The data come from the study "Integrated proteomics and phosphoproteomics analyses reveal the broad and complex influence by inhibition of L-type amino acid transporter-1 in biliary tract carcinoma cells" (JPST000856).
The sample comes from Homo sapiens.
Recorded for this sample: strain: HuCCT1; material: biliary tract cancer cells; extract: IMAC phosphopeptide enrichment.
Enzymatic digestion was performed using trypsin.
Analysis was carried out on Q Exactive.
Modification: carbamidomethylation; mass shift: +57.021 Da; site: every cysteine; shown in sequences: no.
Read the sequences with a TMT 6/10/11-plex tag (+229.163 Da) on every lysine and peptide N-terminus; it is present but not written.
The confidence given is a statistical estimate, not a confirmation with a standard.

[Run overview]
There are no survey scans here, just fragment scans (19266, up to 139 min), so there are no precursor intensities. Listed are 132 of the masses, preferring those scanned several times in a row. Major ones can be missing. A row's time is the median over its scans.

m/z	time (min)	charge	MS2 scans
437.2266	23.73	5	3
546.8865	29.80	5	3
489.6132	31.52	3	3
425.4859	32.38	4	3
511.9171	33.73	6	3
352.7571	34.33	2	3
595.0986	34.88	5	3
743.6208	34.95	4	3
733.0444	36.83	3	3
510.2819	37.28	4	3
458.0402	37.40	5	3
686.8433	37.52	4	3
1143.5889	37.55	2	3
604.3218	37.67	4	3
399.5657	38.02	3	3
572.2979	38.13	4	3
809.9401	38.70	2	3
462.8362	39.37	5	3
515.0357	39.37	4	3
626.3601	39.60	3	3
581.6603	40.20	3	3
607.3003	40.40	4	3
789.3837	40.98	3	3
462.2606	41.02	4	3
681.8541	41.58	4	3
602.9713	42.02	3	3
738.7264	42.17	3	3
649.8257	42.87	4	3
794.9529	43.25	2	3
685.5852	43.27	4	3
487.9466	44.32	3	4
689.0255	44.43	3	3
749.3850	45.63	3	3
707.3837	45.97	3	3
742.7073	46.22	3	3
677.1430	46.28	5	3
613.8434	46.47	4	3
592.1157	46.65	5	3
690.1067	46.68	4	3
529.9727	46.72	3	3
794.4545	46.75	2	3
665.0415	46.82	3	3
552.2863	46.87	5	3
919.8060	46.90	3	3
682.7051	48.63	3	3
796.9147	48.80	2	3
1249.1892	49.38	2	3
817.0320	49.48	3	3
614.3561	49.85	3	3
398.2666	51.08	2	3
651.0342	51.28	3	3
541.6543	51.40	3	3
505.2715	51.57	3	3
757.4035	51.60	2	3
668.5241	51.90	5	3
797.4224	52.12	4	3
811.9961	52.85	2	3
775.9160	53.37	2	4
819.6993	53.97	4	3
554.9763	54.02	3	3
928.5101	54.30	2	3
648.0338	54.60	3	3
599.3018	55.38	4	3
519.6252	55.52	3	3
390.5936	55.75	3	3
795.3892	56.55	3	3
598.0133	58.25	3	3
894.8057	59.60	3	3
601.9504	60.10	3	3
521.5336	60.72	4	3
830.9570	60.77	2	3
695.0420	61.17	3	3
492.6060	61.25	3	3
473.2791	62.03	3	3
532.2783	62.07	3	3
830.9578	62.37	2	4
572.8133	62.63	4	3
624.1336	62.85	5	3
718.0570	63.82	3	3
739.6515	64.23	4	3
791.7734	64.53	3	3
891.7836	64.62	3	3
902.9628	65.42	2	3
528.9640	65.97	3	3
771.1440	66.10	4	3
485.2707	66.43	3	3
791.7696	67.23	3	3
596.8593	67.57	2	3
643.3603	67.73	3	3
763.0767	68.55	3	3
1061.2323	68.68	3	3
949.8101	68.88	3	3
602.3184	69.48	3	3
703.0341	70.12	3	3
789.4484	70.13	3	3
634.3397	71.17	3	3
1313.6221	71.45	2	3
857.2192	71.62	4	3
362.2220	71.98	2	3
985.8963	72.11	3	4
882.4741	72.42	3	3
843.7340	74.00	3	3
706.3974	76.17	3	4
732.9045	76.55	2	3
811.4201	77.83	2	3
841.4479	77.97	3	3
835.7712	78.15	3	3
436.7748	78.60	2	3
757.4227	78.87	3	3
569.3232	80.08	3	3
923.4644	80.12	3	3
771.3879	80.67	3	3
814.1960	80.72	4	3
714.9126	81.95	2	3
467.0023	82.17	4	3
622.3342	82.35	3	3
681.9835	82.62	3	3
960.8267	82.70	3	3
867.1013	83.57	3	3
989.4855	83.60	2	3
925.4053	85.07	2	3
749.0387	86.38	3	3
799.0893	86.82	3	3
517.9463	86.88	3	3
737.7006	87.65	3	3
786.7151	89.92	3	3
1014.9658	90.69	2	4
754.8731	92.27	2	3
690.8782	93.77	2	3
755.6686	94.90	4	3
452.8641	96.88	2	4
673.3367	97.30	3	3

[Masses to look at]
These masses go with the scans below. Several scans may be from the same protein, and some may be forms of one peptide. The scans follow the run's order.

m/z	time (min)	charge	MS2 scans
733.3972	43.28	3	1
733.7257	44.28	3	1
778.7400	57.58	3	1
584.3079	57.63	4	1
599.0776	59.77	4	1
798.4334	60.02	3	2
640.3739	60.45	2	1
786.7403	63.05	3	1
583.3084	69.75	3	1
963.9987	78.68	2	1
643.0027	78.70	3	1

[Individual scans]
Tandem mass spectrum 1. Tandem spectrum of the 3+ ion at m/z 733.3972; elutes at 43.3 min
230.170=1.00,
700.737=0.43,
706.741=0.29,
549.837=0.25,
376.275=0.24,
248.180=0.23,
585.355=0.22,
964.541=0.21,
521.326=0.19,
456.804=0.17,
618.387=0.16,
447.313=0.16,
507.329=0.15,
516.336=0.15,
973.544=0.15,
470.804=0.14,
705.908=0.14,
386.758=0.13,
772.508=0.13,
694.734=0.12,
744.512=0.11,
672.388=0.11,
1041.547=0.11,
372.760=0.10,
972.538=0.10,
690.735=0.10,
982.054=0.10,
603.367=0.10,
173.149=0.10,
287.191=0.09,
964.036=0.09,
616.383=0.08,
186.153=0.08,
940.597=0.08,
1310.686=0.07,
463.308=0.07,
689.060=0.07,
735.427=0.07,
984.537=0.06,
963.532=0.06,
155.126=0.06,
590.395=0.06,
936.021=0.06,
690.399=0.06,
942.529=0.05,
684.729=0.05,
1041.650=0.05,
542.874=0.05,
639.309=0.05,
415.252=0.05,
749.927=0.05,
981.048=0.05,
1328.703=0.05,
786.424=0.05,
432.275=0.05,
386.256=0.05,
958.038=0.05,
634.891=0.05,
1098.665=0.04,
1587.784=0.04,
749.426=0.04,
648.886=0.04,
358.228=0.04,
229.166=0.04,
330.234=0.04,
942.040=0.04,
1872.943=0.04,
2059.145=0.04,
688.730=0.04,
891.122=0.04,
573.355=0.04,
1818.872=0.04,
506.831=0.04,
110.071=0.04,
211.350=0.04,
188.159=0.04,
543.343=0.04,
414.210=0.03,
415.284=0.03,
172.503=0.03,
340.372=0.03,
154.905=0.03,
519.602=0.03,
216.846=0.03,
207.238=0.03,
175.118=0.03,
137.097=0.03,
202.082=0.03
Candidate sequences:
1. GAGKPATGPTNSSS[+79.9663]AK	95%
Peaks accounted for:
376.28  y1
447.31  y2
287.19  b1
358.23  b2
415.25  b3
772.51  b4
386.76  b4^2
940.60  b6
470.80  b6^2
1041.65  b7
521.33  b7^2
1098.67  b8
549.84  b8^2
648.89  b10^2
705.91  b11^2
749.43  b12^2
516.34  y3-H3PO4
603.37  y4-H3PO4
690.40  y5-H3PO4
1328.70  y12-H3PO4
330.23  a2
744.51  a4
700.74  parent-H3PO4^3
230.17  tag ion
749.93  b12^2 13C

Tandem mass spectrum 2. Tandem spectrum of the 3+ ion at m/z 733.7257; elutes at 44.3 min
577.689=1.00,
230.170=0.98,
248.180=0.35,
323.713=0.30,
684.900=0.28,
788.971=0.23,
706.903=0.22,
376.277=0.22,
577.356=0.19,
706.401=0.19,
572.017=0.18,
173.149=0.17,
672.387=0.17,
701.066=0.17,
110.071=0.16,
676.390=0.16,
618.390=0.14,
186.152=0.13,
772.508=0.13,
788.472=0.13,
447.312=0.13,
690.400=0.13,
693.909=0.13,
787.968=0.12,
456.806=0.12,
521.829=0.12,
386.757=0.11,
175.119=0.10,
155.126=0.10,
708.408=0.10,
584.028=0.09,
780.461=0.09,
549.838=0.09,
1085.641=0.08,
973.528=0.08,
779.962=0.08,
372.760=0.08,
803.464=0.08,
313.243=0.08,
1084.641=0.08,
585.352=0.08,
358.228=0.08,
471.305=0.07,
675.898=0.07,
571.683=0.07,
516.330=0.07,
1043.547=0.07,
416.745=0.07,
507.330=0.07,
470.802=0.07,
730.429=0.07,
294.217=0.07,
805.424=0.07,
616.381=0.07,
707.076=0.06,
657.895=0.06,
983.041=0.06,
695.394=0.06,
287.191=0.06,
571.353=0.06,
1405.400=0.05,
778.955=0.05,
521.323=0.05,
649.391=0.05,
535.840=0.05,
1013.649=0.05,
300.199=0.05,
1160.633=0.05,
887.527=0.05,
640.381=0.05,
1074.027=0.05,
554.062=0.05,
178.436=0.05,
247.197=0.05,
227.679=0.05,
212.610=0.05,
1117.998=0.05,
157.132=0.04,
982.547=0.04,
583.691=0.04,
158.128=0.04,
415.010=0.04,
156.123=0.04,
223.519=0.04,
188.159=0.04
Candidate sequences:
1. GAGKPATGPTNSSS[+79.9663]AK selected as M+1	35%
2. GAGKPATGPT[+79.9663]NSSSAK selected as M+1	25%
3. GAGKPATGPT[+79.9663]N[+0.9840]SSSAK	15%
4. GAGKPATGPTNSS[+79.9663]SAK selected as M+1	5%
Peaks accounted for (first sequence):
376.28  y1
447.31  y2
287.19  b1
358.23  b2
772.51  b4
386.76  b4^2
470.80  b6^2
521.32  b7^2
549.84  b8^2
516.33  y3-H3PO4
690.40  y5-H3PO4
230.17  tag ion
471.31  b6^2 13C
521.83  b7^2 13C

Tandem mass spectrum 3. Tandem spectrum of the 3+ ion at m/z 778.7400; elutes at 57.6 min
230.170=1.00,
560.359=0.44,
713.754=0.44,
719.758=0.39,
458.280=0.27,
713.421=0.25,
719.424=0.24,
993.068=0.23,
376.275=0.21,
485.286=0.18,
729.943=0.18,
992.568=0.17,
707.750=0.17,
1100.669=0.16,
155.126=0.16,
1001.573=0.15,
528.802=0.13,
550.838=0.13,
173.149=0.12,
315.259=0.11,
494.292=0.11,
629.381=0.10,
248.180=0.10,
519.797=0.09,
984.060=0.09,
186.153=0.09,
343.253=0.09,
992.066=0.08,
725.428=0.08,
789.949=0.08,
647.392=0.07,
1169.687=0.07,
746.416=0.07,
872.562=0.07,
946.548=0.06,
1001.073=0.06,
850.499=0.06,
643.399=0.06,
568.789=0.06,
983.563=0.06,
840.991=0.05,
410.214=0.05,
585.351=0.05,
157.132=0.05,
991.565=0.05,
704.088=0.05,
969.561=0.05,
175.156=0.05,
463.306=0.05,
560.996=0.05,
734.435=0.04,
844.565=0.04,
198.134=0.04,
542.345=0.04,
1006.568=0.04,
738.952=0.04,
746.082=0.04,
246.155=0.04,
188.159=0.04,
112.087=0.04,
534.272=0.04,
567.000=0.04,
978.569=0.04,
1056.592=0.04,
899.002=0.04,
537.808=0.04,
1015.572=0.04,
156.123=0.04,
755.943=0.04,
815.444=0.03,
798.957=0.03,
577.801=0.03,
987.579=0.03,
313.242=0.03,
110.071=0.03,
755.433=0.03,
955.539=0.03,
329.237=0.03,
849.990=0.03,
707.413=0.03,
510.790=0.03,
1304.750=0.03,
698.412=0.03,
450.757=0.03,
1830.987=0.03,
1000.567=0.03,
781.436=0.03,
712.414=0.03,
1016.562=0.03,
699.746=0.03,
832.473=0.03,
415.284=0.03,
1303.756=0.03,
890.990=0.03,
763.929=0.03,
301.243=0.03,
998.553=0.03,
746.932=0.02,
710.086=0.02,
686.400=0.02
Candidate sequences:
1. IDGKLDS[+79.9663]PSRS[+79.9663]PSK	55%
2. IDGKLDS[+79.9663]PS[+79.9663]RSPSK	40%
Same sequence; the site is what is uncertain.
Peaks accounted for (first sequence):
376.28  y1
463.31  y2
560.36  y3
534.27  y7^2
343.25  b1
458.28  b2
872.56  b4
1100.67  b6
550.84  b6^2
542.35  y3-H2O
629.38  y4-H3PO4
969.56  y7-H3PO4
485.29  y7-H3PO4^2
568.79  y8-H3PO4^2
1169.69  b7-H3PO4
585.35  b7-H3PO4^2
315.26  a1
844.57  a4
746.08  parent-H3PO4^3
643.40  int(DGKL)
112.09  imm(R-NH3)
230.17  tag ion
746.42  parent-H3PO4^3 13C

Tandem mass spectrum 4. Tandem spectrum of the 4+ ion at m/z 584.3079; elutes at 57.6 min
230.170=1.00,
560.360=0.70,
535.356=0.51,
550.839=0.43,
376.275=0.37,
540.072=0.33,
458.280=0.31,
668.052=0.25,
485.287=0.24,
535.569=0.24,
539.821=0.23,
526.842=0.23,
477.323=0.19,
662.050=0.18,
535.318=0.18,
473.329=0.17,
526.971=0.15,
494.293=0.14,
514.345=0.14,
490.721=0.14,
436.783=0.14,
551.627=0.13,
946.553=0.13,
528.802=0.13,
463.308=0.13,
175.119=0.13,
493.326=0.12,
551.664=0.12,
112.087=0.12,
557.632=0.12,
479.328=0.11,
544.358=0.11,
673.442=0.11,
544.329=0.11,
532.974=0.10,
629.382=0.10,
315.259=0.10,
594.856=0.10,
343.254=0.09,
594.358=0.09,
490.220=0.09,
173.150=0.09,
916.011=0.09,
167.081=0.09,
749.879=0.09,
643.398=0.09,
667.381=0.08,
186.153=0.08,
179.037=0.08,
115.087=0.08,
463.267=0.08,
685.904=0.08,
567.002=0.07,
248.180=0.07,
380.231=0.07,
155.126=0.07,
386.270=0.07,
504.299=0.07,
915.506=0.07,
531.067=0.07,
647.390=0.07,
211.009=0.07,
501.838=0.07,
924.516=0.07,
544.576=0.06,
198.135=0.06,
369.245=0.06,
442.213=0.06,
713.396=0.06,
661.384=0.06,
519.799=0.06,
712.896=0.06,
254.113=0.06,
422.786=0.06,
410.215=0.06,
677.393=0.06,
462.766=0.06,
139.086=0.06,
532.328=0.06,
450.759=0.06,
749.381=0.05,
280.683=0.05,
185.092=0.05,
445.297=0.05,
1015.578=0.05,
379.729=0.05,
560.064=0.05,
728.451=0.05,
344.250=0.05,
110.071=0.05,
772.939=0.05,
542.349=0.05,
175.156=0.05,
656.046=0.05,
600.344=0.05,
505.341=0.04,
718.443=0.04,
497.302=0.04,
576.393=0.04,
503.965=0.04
Candidate sequences:
1. IDGKLDS[+79.9663]PSRS[+79.9663]PSK	80%
2. IDGKLDSPS[+79.9663]RS[+79.9663]PSK	10%
3. IDGKLDS[+79.9663]PS[+79.9663]RSPSK	10%
Same sequence; the site is what is uncertain.
Peaks accounted for (first sequence):
376.28  y1
463.31  y2
560.36  y3
280.68  y3^2
343.25  b1
458.28  b2
436.78  b4^2
493.33  b5^2
550.84  b6^2
445.30  y2-H2O
542.35  y3-H2O
629.38  y4-H3PO4
485.29  y7-H3PO4^2
677.39  b9-H3PO4^2
315.26  a1
643.40  int(DGKL)
112.09  imm(R-NH3)
230.17  tag ion

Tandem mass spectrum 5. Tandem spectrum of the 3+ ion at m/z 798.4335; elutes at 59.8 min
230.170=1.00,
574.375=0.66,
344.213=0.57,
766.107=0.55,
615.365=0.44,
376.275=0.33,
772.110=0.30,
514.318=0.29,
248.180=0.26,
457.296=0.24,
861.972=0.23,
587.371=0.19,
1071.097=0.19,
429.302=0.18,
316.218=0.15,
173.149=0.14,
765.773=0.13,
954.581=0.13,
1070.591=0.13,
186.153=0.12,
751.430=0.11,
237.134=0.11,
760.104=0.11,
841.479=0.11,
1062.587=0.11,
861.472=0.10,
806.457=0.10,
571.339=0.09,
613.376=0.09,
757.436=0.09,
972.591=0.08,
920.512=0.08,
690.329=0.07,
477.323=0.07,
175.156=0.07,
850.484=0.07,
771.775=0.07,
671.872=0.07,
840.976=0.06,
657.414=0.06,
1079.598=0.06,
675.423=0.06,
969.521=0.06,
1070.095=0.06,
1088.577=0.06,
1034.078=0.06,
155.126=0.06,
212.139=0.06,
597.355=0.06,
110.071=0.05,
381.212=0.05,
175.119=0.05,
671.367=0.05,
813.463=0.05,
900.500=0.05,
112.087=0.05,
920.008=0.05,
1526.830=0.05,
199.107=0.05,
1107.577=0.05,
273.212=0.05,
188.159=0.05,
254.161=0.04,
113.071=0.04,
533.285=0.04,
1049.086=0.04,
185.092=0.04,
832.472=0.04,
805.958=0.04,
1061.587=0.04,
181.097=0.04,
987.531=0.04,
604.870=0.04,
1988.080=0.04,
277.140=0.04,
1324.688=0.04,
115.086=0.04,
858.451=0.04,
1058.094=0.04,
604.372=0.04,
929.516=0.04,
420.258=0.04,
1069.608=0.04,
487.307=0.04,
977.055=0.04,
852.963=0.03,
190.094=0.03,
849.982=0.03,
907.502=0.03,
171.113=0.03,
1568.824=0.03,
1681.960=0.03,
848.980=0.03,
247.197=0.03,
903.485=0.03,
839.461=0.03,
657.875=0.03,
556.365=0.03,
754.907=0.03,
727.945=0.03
Candidate sequences:
1. NLGTPTSSTPRPS[+79.9663]ITPTK	55%
2. NLGTPTSSTPRPSIT[+79.9663]PTK	30%
3. NLGTPTSST[+79.9663]PRPSITPTK	10%
Same sequence; the site is what is uncertain.
Peaks accounted for (first sequence):
376.28  y1
477.32  y2
574.38  y3
675.42  y4
344.21  b1
457.30  b2
514.32  b3
615.37  b4
813.46  b6
900.50  b7
987.53  b8
1088.58  b9
671.37  b11^2
556.37  y3-H2O
657.41  y4-H2O
954.58  y7-H3PO4
604.37  y9-H3PO4^2
840.98  y14-H3PO4^2
920.01  y16-H3PO4^2
597.36  b4-H2O
969.52  b8-H2O
861.47  b15-H3PO4^2
316.22  a1
429.30  a2
587.37  a4
765.77  parent-H3PO4^3
112.09  imm(R-NH3)
230.17  tag ion
604.87  y9-H3PO4^2 13C
671.87  b11^2 13C
841.48  y14-H3PO4^2 13C
920.51  y16-H3PO4^2 13C

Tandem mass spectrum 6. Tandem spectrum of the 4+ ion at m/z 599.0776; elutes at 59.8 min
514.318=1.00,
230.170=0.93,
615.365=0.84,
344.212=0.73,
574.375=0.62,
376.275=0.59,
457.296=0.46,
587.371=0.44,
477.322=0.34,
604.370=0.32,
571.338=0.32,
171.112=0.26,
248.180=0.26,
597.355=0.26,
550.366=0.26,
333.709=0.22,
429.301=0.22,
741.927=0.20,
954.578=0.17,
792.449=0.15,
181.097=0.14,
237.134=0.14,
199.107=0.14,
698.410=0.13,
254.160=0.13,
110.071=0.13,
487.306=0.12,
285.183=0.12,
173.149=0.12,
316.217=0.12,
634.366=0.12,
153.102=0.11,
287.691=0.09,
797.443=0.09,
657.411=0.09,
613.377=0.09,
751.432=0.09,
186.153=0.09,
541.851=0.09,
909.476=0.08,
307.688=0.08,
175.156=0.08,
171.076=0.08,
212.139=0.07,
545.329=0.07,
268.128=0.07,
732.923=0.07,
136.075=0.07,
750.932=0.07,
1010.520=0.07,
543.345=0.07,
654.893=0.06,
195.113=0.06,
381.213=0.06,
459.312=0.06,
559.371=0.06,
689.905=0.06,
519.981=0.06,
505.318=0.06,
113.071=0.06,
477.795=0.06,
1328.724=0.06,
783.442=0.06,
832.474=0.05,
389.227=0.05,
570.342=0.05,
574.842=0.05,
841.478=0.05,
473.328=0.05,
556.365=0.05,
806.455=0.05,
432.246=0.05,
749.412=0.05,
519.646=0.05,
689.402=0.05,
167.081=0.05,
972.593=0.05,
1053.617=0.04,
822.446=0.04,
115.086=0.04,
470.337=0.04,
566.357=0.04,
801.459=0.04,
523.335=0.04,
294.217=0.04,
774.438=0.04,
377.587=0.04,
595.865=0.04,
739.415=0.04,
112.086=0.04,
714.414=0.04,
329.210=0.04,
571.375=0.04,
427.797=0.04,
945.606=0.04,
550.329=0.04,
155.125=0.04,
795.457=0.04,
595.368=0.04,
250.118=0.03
Candidate sequences:
1. NLGTPTSSTPRPSIT[+79.9663]PTK	95%
Peaks accounted for:
376.28  y1
477.32  y2
574.38  y3
287.69  y3^2
344.21  b1
457.30  b2
514.32  b3
615.37  b4
459.31  y2-H2O
556.37  y3-H2O
657.41  y4-H3PO4
329.21  y4-H3PO4^2
954.58  y7-H3PO4
477.80  y7-H3PO4^2
604.37  y9-H3PO4^2
654.89  y10-H3PO4^2
698.41  y11-H3PO4^2
741.93  y12-H3PO4^2
792.45  y13-H3PO4^2
597.36  b4-H2O
795.46  b6-H2O
316.22  a1
429.30  a2
587.37  a4
171.11  int(LG)
181.10  int(TP-H2O)
199.11  int(TP)
254.16  int(PR)
112.09  imm(R-NH3)
230.17  tag ion

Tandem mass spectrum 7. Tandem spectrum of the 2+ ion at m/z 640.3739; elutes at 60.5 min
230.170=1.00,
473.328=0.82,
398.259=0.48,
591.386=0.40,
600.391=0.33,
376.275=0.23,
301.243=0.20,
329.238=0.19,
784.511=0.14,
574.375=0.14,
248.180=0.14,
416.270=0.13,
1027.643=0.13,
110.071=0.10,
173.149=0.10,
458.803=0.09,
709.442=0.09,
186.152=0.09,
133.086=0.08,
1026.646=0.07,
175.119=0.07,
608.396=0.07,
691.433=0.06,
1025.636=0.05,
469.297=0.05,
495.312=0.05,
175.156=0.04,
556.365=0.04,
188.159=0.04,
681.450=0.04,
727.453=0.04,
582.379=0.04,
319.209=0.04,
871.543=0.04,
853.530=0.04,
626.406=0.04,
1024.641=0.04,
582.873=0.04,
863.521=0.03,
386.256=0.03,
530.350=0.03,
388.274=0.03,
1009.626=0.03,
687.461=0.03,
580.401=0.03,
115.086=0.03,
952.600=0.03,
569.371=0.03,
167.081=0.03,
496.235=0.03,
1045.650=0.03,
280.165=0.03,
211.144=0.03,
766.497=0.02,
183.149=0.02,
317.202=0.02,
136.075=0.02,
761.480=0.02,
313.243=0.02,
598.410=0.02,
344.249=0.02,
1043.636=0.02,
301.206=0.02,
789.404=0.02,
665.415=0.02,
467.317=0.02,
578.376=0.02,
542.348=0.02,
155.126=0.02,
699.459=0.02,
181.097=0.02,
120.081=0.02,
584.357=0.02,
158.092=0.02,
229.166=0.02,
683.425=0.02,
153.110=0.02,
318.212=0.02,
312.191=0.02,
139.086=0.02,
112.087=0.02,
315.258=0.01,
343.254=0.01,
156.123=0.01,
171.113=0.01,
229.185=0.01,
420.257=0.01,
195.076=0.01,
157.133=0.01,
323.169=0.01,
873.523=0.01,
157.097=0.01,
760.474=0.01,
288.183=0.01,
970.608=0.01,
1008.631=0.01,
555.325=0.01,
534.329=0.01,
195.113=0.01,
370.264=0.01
Candidate sequences:
1. VS[+79.9663]PLTPK	99%
Peaks accounted for:
376.28  y1
473.33  y2
574.38  y3
687.46  y4
784.51  y5
329.24  b1
496.24  b2
556.37  y3-H2O
766.50  y5-H2O
853.53  y6-H3PO4
398.26  b2-H3PO4
495.31  b3-H3PO4
608.40  b4-H3PO4
709.44  b5-H3PO4
789.40  b5-H2O
301.24  a1
591.39  parent-H3PO4^2
183.15  int(PL-CO)
211.14  int(PL)
312.19  int(PLT)
230.17  tag ion

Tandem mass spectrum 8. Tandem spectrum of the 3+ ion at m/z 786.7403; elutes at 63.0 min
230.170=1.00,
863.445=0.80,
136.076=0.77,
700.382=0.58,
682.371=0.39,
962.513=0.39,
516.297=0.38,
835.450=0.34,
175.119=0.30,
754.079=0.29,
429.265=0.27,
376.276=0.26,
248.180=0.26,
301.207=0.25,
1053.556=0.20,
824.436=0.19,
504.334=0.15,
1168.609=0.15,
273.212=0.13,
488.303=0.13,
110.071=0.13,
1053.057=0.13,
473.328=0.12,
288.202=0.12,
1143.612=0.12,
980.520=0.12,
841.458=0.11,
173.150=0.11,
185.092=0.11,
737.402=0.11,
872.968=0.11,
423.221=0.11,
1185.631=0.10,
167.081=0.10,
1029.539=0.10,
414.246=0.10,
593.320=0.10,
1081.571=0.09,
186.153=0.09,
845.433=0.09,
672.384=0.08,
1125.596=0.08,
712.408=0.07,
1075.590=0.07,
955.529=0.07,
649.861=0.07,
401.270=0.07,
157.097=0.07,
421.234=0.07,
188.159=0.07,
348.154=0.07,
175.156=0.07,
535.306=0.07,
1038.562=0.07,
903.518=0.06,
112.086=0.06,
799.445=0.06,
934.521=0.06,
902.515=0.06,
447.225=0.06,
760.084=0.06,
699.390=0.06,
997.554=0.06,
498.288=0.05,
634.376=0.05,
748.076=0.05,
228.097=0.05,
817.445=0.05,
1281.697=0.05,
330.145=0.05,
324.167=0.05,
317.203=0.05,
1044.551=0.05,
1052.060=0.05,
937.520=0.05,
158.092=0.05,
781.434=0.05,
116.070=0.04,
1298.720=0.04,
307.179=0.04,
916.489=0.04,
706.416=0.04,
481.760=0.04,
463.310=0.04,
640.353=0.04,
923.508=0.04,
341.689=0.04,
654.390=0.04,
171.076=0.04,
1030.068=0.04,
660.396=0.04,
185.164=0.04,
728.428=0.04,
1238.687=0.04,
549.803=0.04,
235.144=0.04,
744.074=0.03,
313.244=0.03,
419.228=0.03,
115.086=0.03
Candidate sequences:
1. AQSPSYVISTGVSPSRGS[+79.9663]LR	70%
2. AQSPSYVISTGVS[+79.9663]PSRGSLR	15%
3. AQSPSYVISTGVSPS[+79.9663]RGSLR	15%
Same sequence; the site is what is uncertain.
Peaks accounted for (first sequence):
175.12  y1
288.20  y2
301.21  b1
429.27  b2
516.30  b3
700.38  b5
863.45  b6
962.51  b7
1075.59  b8
158.09  y1-NH3
414.25  y4-H3PO4
841.46  y8-H3PO4
421.23  y8-H3PO4^2
997.55  y10-H3PO4
549.80  y11-H3PO4^2
1185.63  y12-H3PO4
593.32  y12-H3PO4^2
1298.72  y13-H3PO4
649.86  y13-H3PO4^2
699.39  y14-H3PO4^2
824.44  y16-H3PO4^2
872.97  y17-H3PO4^2
916.49  y18-H3PO4^2
980.52  y19-H3PO4^2
498.29  b3-H2O
682.37  b5-H2O
845.43  b6-H2O
273.21  a1
401.27  a2
488.30  a3
672.38  a5
835.45  a6
934.52  a7
754.08  parent-H3PO4^3
157.10  int(GV)
167.08  int(SP-H2O)
185.09  int(SP)
330.15  int(PSY-H2O)
348.15  int(PSY)
447.23  int(PSYV)
112.09  imm(R-NH3)
136.08  imm(Y)
230.17  tag ion

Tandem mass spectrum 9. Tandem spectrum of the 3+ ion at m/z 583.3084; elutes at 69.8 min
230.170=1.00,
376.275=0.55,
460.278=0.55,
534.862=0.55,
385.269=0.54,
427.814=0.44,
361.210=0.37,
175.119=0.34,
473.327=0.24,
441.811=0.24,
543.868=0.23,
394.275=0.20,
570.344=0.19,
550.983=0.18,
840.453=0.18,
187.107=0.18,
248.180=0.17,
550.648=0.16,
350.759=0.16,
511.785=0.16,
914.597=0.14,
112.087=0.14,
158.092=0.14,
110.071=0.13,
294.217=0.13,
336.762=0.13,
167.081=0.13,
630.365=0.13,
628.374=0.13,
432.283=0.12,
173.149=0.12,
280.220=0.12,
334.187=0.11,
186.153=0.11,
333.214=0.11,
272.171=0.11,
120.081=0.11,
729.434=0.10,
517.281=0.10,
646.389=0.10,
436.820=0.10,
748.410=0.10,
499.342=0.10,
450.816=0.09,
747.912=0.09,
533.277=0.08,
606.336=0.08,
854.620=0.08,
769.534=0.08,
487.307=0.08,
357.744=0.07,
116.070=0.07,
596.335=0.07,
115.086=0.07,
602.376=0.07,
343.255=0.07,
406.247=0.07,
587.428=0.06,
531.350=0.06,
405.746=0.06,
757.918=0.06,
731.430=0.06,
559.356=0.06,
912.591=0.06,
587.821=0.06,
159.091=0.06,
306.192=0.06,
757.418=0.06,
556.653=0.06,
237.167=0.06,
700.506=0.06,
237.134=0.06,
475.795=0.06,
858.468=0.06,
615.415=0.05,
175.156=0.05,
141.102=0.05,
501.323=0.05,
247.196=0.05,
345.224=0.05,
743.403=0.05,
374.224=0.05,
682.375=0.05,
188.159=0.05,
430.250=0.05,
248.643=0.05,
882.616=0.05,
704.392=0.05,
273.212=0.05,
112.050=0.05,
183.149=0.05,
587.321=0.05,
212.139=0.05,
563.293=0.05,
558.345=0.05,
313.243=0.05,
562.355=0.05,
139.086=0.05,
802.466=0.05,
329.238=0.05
Candidate sequences:
1. MVPPRPDS[+79.9663]LTGLR	80%
2. MVPPRPDSLT[+79.9663]GLR	15%
Same sequence; the site is what is uncertain.
Peaks accounted for (first sequence):
175.12  y1
345.22  y3
559.36  y5
361.21  b1
460.28  b2
405.75  b5^2
511.79  b7^2
158.09  y1-NH3
628.37  y6-H3PO4
743.40  y7-H3PO4
840.45  y8-H3PO4
333.21  a1
432.28  a2
550.65  parent-H3PO4^3
112.09  imm(R-NH3)
230.17  tag ion
406.25  b5^2 13C
550.98  parent-H3PO4^3 13C

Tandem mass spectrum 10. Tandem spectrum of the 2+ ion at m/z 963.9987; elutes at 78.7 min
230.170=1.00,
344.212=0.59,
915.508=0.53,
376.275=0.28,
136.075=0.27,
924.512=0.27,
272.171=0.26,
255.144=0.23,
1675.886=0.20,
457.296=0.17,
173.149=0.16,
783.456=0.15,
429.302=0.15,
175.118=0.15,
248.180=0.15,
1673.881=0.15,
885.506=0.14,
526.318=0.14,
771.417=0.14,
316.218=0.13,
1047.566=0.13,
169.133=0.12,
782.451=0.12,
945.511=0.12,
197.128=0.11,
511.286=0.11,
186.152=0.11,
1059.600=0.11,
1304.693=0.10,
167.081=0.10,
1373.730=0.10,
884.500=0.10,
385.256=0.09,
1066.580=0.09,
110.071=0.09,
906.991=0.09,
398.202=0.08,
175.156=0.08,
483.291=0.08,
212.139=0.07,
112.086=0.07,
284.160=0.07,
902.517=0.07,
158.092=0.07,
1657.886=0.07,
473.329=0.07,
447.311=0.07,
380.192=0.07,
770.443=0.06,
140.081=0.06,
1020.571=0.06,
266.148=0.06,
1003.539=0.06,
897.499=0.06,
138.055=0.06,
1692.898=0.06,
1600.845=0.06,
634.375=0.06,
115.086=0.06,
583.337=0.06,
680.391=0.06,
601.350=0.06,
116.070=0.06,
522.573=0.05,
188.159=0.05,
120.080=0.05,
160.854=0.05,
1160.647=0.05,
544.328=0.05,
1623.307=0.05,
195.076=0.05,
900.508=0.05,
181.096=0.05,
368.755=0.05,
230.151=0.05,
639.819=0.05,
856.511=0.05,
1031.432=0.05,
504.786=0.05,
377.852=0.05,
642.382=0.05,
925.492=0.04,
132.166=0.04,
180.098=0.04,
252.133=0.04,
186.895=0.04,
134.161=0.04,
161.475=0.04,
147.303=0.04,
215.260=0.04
Candidate sequences:
1. NLSGS[+79.9663]TLYPVSNIPR	65%
2. NLSGST[+79.9663]LYPVSNIPR	30%
Same sequence; the site is what is uncertain.
Peaks accounted for (first sequence):
175.12  y1
272.17  y2
385.26  y3
782.45  y7
945.51  y8
344.21  b1
457.30  b2
544.33  b3
601.35  b4
158.09  y1-NH3
255.14  y2-NH3
526.32  b3-H2O
583.34  b4-H2O
771.42  b6-H3PO4
884.50  b7-H3PO4
1047.57  b8-H3PO4
316.22  a1
429.30  a2
266.15  int(PVS-H2O)
284.16  int(PVS)
398.20  int(PVSN)
511.29  int(PVSNI)
112.09  imm(R-NH3)
136.08  imm(Y)
230.17  tag ion

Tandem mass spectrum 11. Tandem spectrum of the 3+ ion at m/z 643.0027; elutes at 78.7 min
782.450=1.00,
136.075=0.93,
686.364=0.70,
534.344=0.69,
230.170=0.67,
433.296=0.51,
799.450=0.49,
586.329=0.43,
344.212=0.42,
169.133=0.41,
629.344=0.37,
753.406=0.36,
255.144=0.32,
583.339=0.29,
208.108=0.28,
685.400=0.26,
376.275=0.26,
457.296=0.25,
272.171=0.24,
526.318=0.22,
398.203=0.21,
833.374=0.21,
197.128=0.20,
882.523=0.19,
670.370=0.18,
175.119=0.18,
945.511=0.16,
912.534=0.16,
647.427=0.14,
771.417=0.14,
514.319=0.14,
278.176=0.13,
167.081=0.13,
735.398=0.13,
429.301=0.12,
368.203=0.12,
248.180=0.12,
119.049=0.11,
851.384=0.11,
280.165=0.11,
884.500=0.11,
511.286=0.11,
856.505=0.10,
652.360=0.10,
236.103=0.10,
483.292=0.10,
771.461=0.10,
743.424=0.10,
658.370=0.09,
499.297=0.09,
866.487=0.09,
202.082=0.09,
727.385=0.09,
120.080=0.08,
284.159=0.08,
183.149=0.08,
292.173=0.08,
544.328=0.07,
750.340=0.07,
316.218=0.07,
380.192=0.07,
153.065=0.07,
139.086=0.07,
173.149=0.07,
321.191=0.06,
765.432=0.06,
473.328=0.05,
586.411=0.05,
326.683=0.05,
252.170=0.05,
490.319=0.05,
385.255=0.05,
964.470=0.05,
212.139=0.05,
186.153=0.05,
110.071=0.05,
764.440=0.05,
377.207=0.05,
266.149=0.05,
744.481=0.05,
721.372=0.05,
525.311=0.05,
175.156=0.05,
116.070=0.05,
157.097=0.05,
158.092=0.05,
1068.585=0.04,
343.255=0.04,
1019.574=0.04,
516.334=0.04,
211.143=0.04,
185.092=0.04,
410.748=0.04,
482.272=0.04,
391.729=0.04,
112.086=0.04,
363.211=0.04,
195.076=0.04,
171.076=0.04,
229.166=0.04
Candidate sequences:
1. NLS[+79.9663]GSTLYPVSNIPR	85%
2. NLSGS[+79.9663]TLYPVSNIPR	10%
Same sequence; the site is what is uncertain.
Peaks accounted for (first sequence):
175.12  y1
272.17  y2
385.26  y3
499.30  y4
586.33  y5
685.40  y6
782.45  y7
391.73  y7^2
945.51  y8
344.21  b1
457.30  b2
158.09  y1-NH3
255.14  y2-NH3
482.27  y4-NH3
764.44  y7-H2O
526.32  b3-H3PO4
583.34  b4-H3PO4
670.37  b5-H3PO4
750.34  b5-H2O
771.42  b6-H3PO4
851.38  b6-H2O
884.50  b7-H3PO4
964.47  b7-H2O
316.22  a1
429.30  a2
266.15  int(PVS-H2O)
284.16  int(PVS)
398.20  int(PVSN)
511.29  int(PVSNI)
112.09  imm(R-NH3)
136.08  imm(Y)
230.17  tag ion

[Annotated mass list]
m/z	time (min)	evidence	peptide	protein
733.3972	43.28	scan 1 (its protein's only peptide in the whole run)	GAGKPATGPTNSSS[+79.9663]AK	HAUS8 (rests on one peptide)
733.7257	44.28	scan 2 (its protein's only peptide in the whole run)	GAGKPATGPTNSSS[+79.9663]AK selected as M+1 (modification uncertain)	HAUS8 (rests on one peptide)
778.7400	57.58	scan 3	IDGKLDS[+79.9663]PSRS[+79.9663]PSK (site uncertain)	C2CD2L
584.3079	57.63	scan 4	IDGKLDS[+79.9663]PSRS[+79.9663]PSK (site uncertain)	C2CD2L
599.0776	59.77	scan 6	NLGTPTSSTPRPSIT[+79.9663]PTK	C2CD2L
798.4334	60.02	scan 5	NLGTPTSSTPRPS[+79.9663]ITPTK (site uncertain)	C2CD2L
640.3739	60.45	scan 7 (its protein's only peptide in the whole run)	VS[+79.9663]PLTPK	KDM3B (rests on one peptide)
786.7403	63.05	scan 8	AQSPSYVISTGVSPSRGS[+79.9663]LR (site uncertain)	PKP4
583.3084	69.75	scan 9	MVPPRPDS[+79.9663]LTGLR (site uncertain)	PKP4
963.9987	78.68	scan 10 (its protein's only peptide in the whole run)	NLSGS[+79.9663]TLYPVSNIPR (site uncertain)	RFX7 (rests on one peptide)
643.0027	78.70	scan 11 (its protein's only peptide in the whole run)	NLS[+79.9663]GSTLYPVSNIPR (site uncertain)	RFX7 (rests on one peptide)

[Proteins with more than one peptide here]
- Scans 3, 4, 5 and 6: 2 peptides of Phospholipid transfer protein C2CD2L (C2CD2L, O14523). These scans cover residues 414-431 and 458-471 of its 706 residues.
- Scans 8 and 9: 2 peptides of Plakophilin-4 (PKP4, Q99569). These scans cover residues 219-238 and 375-387 of its 1192 residues.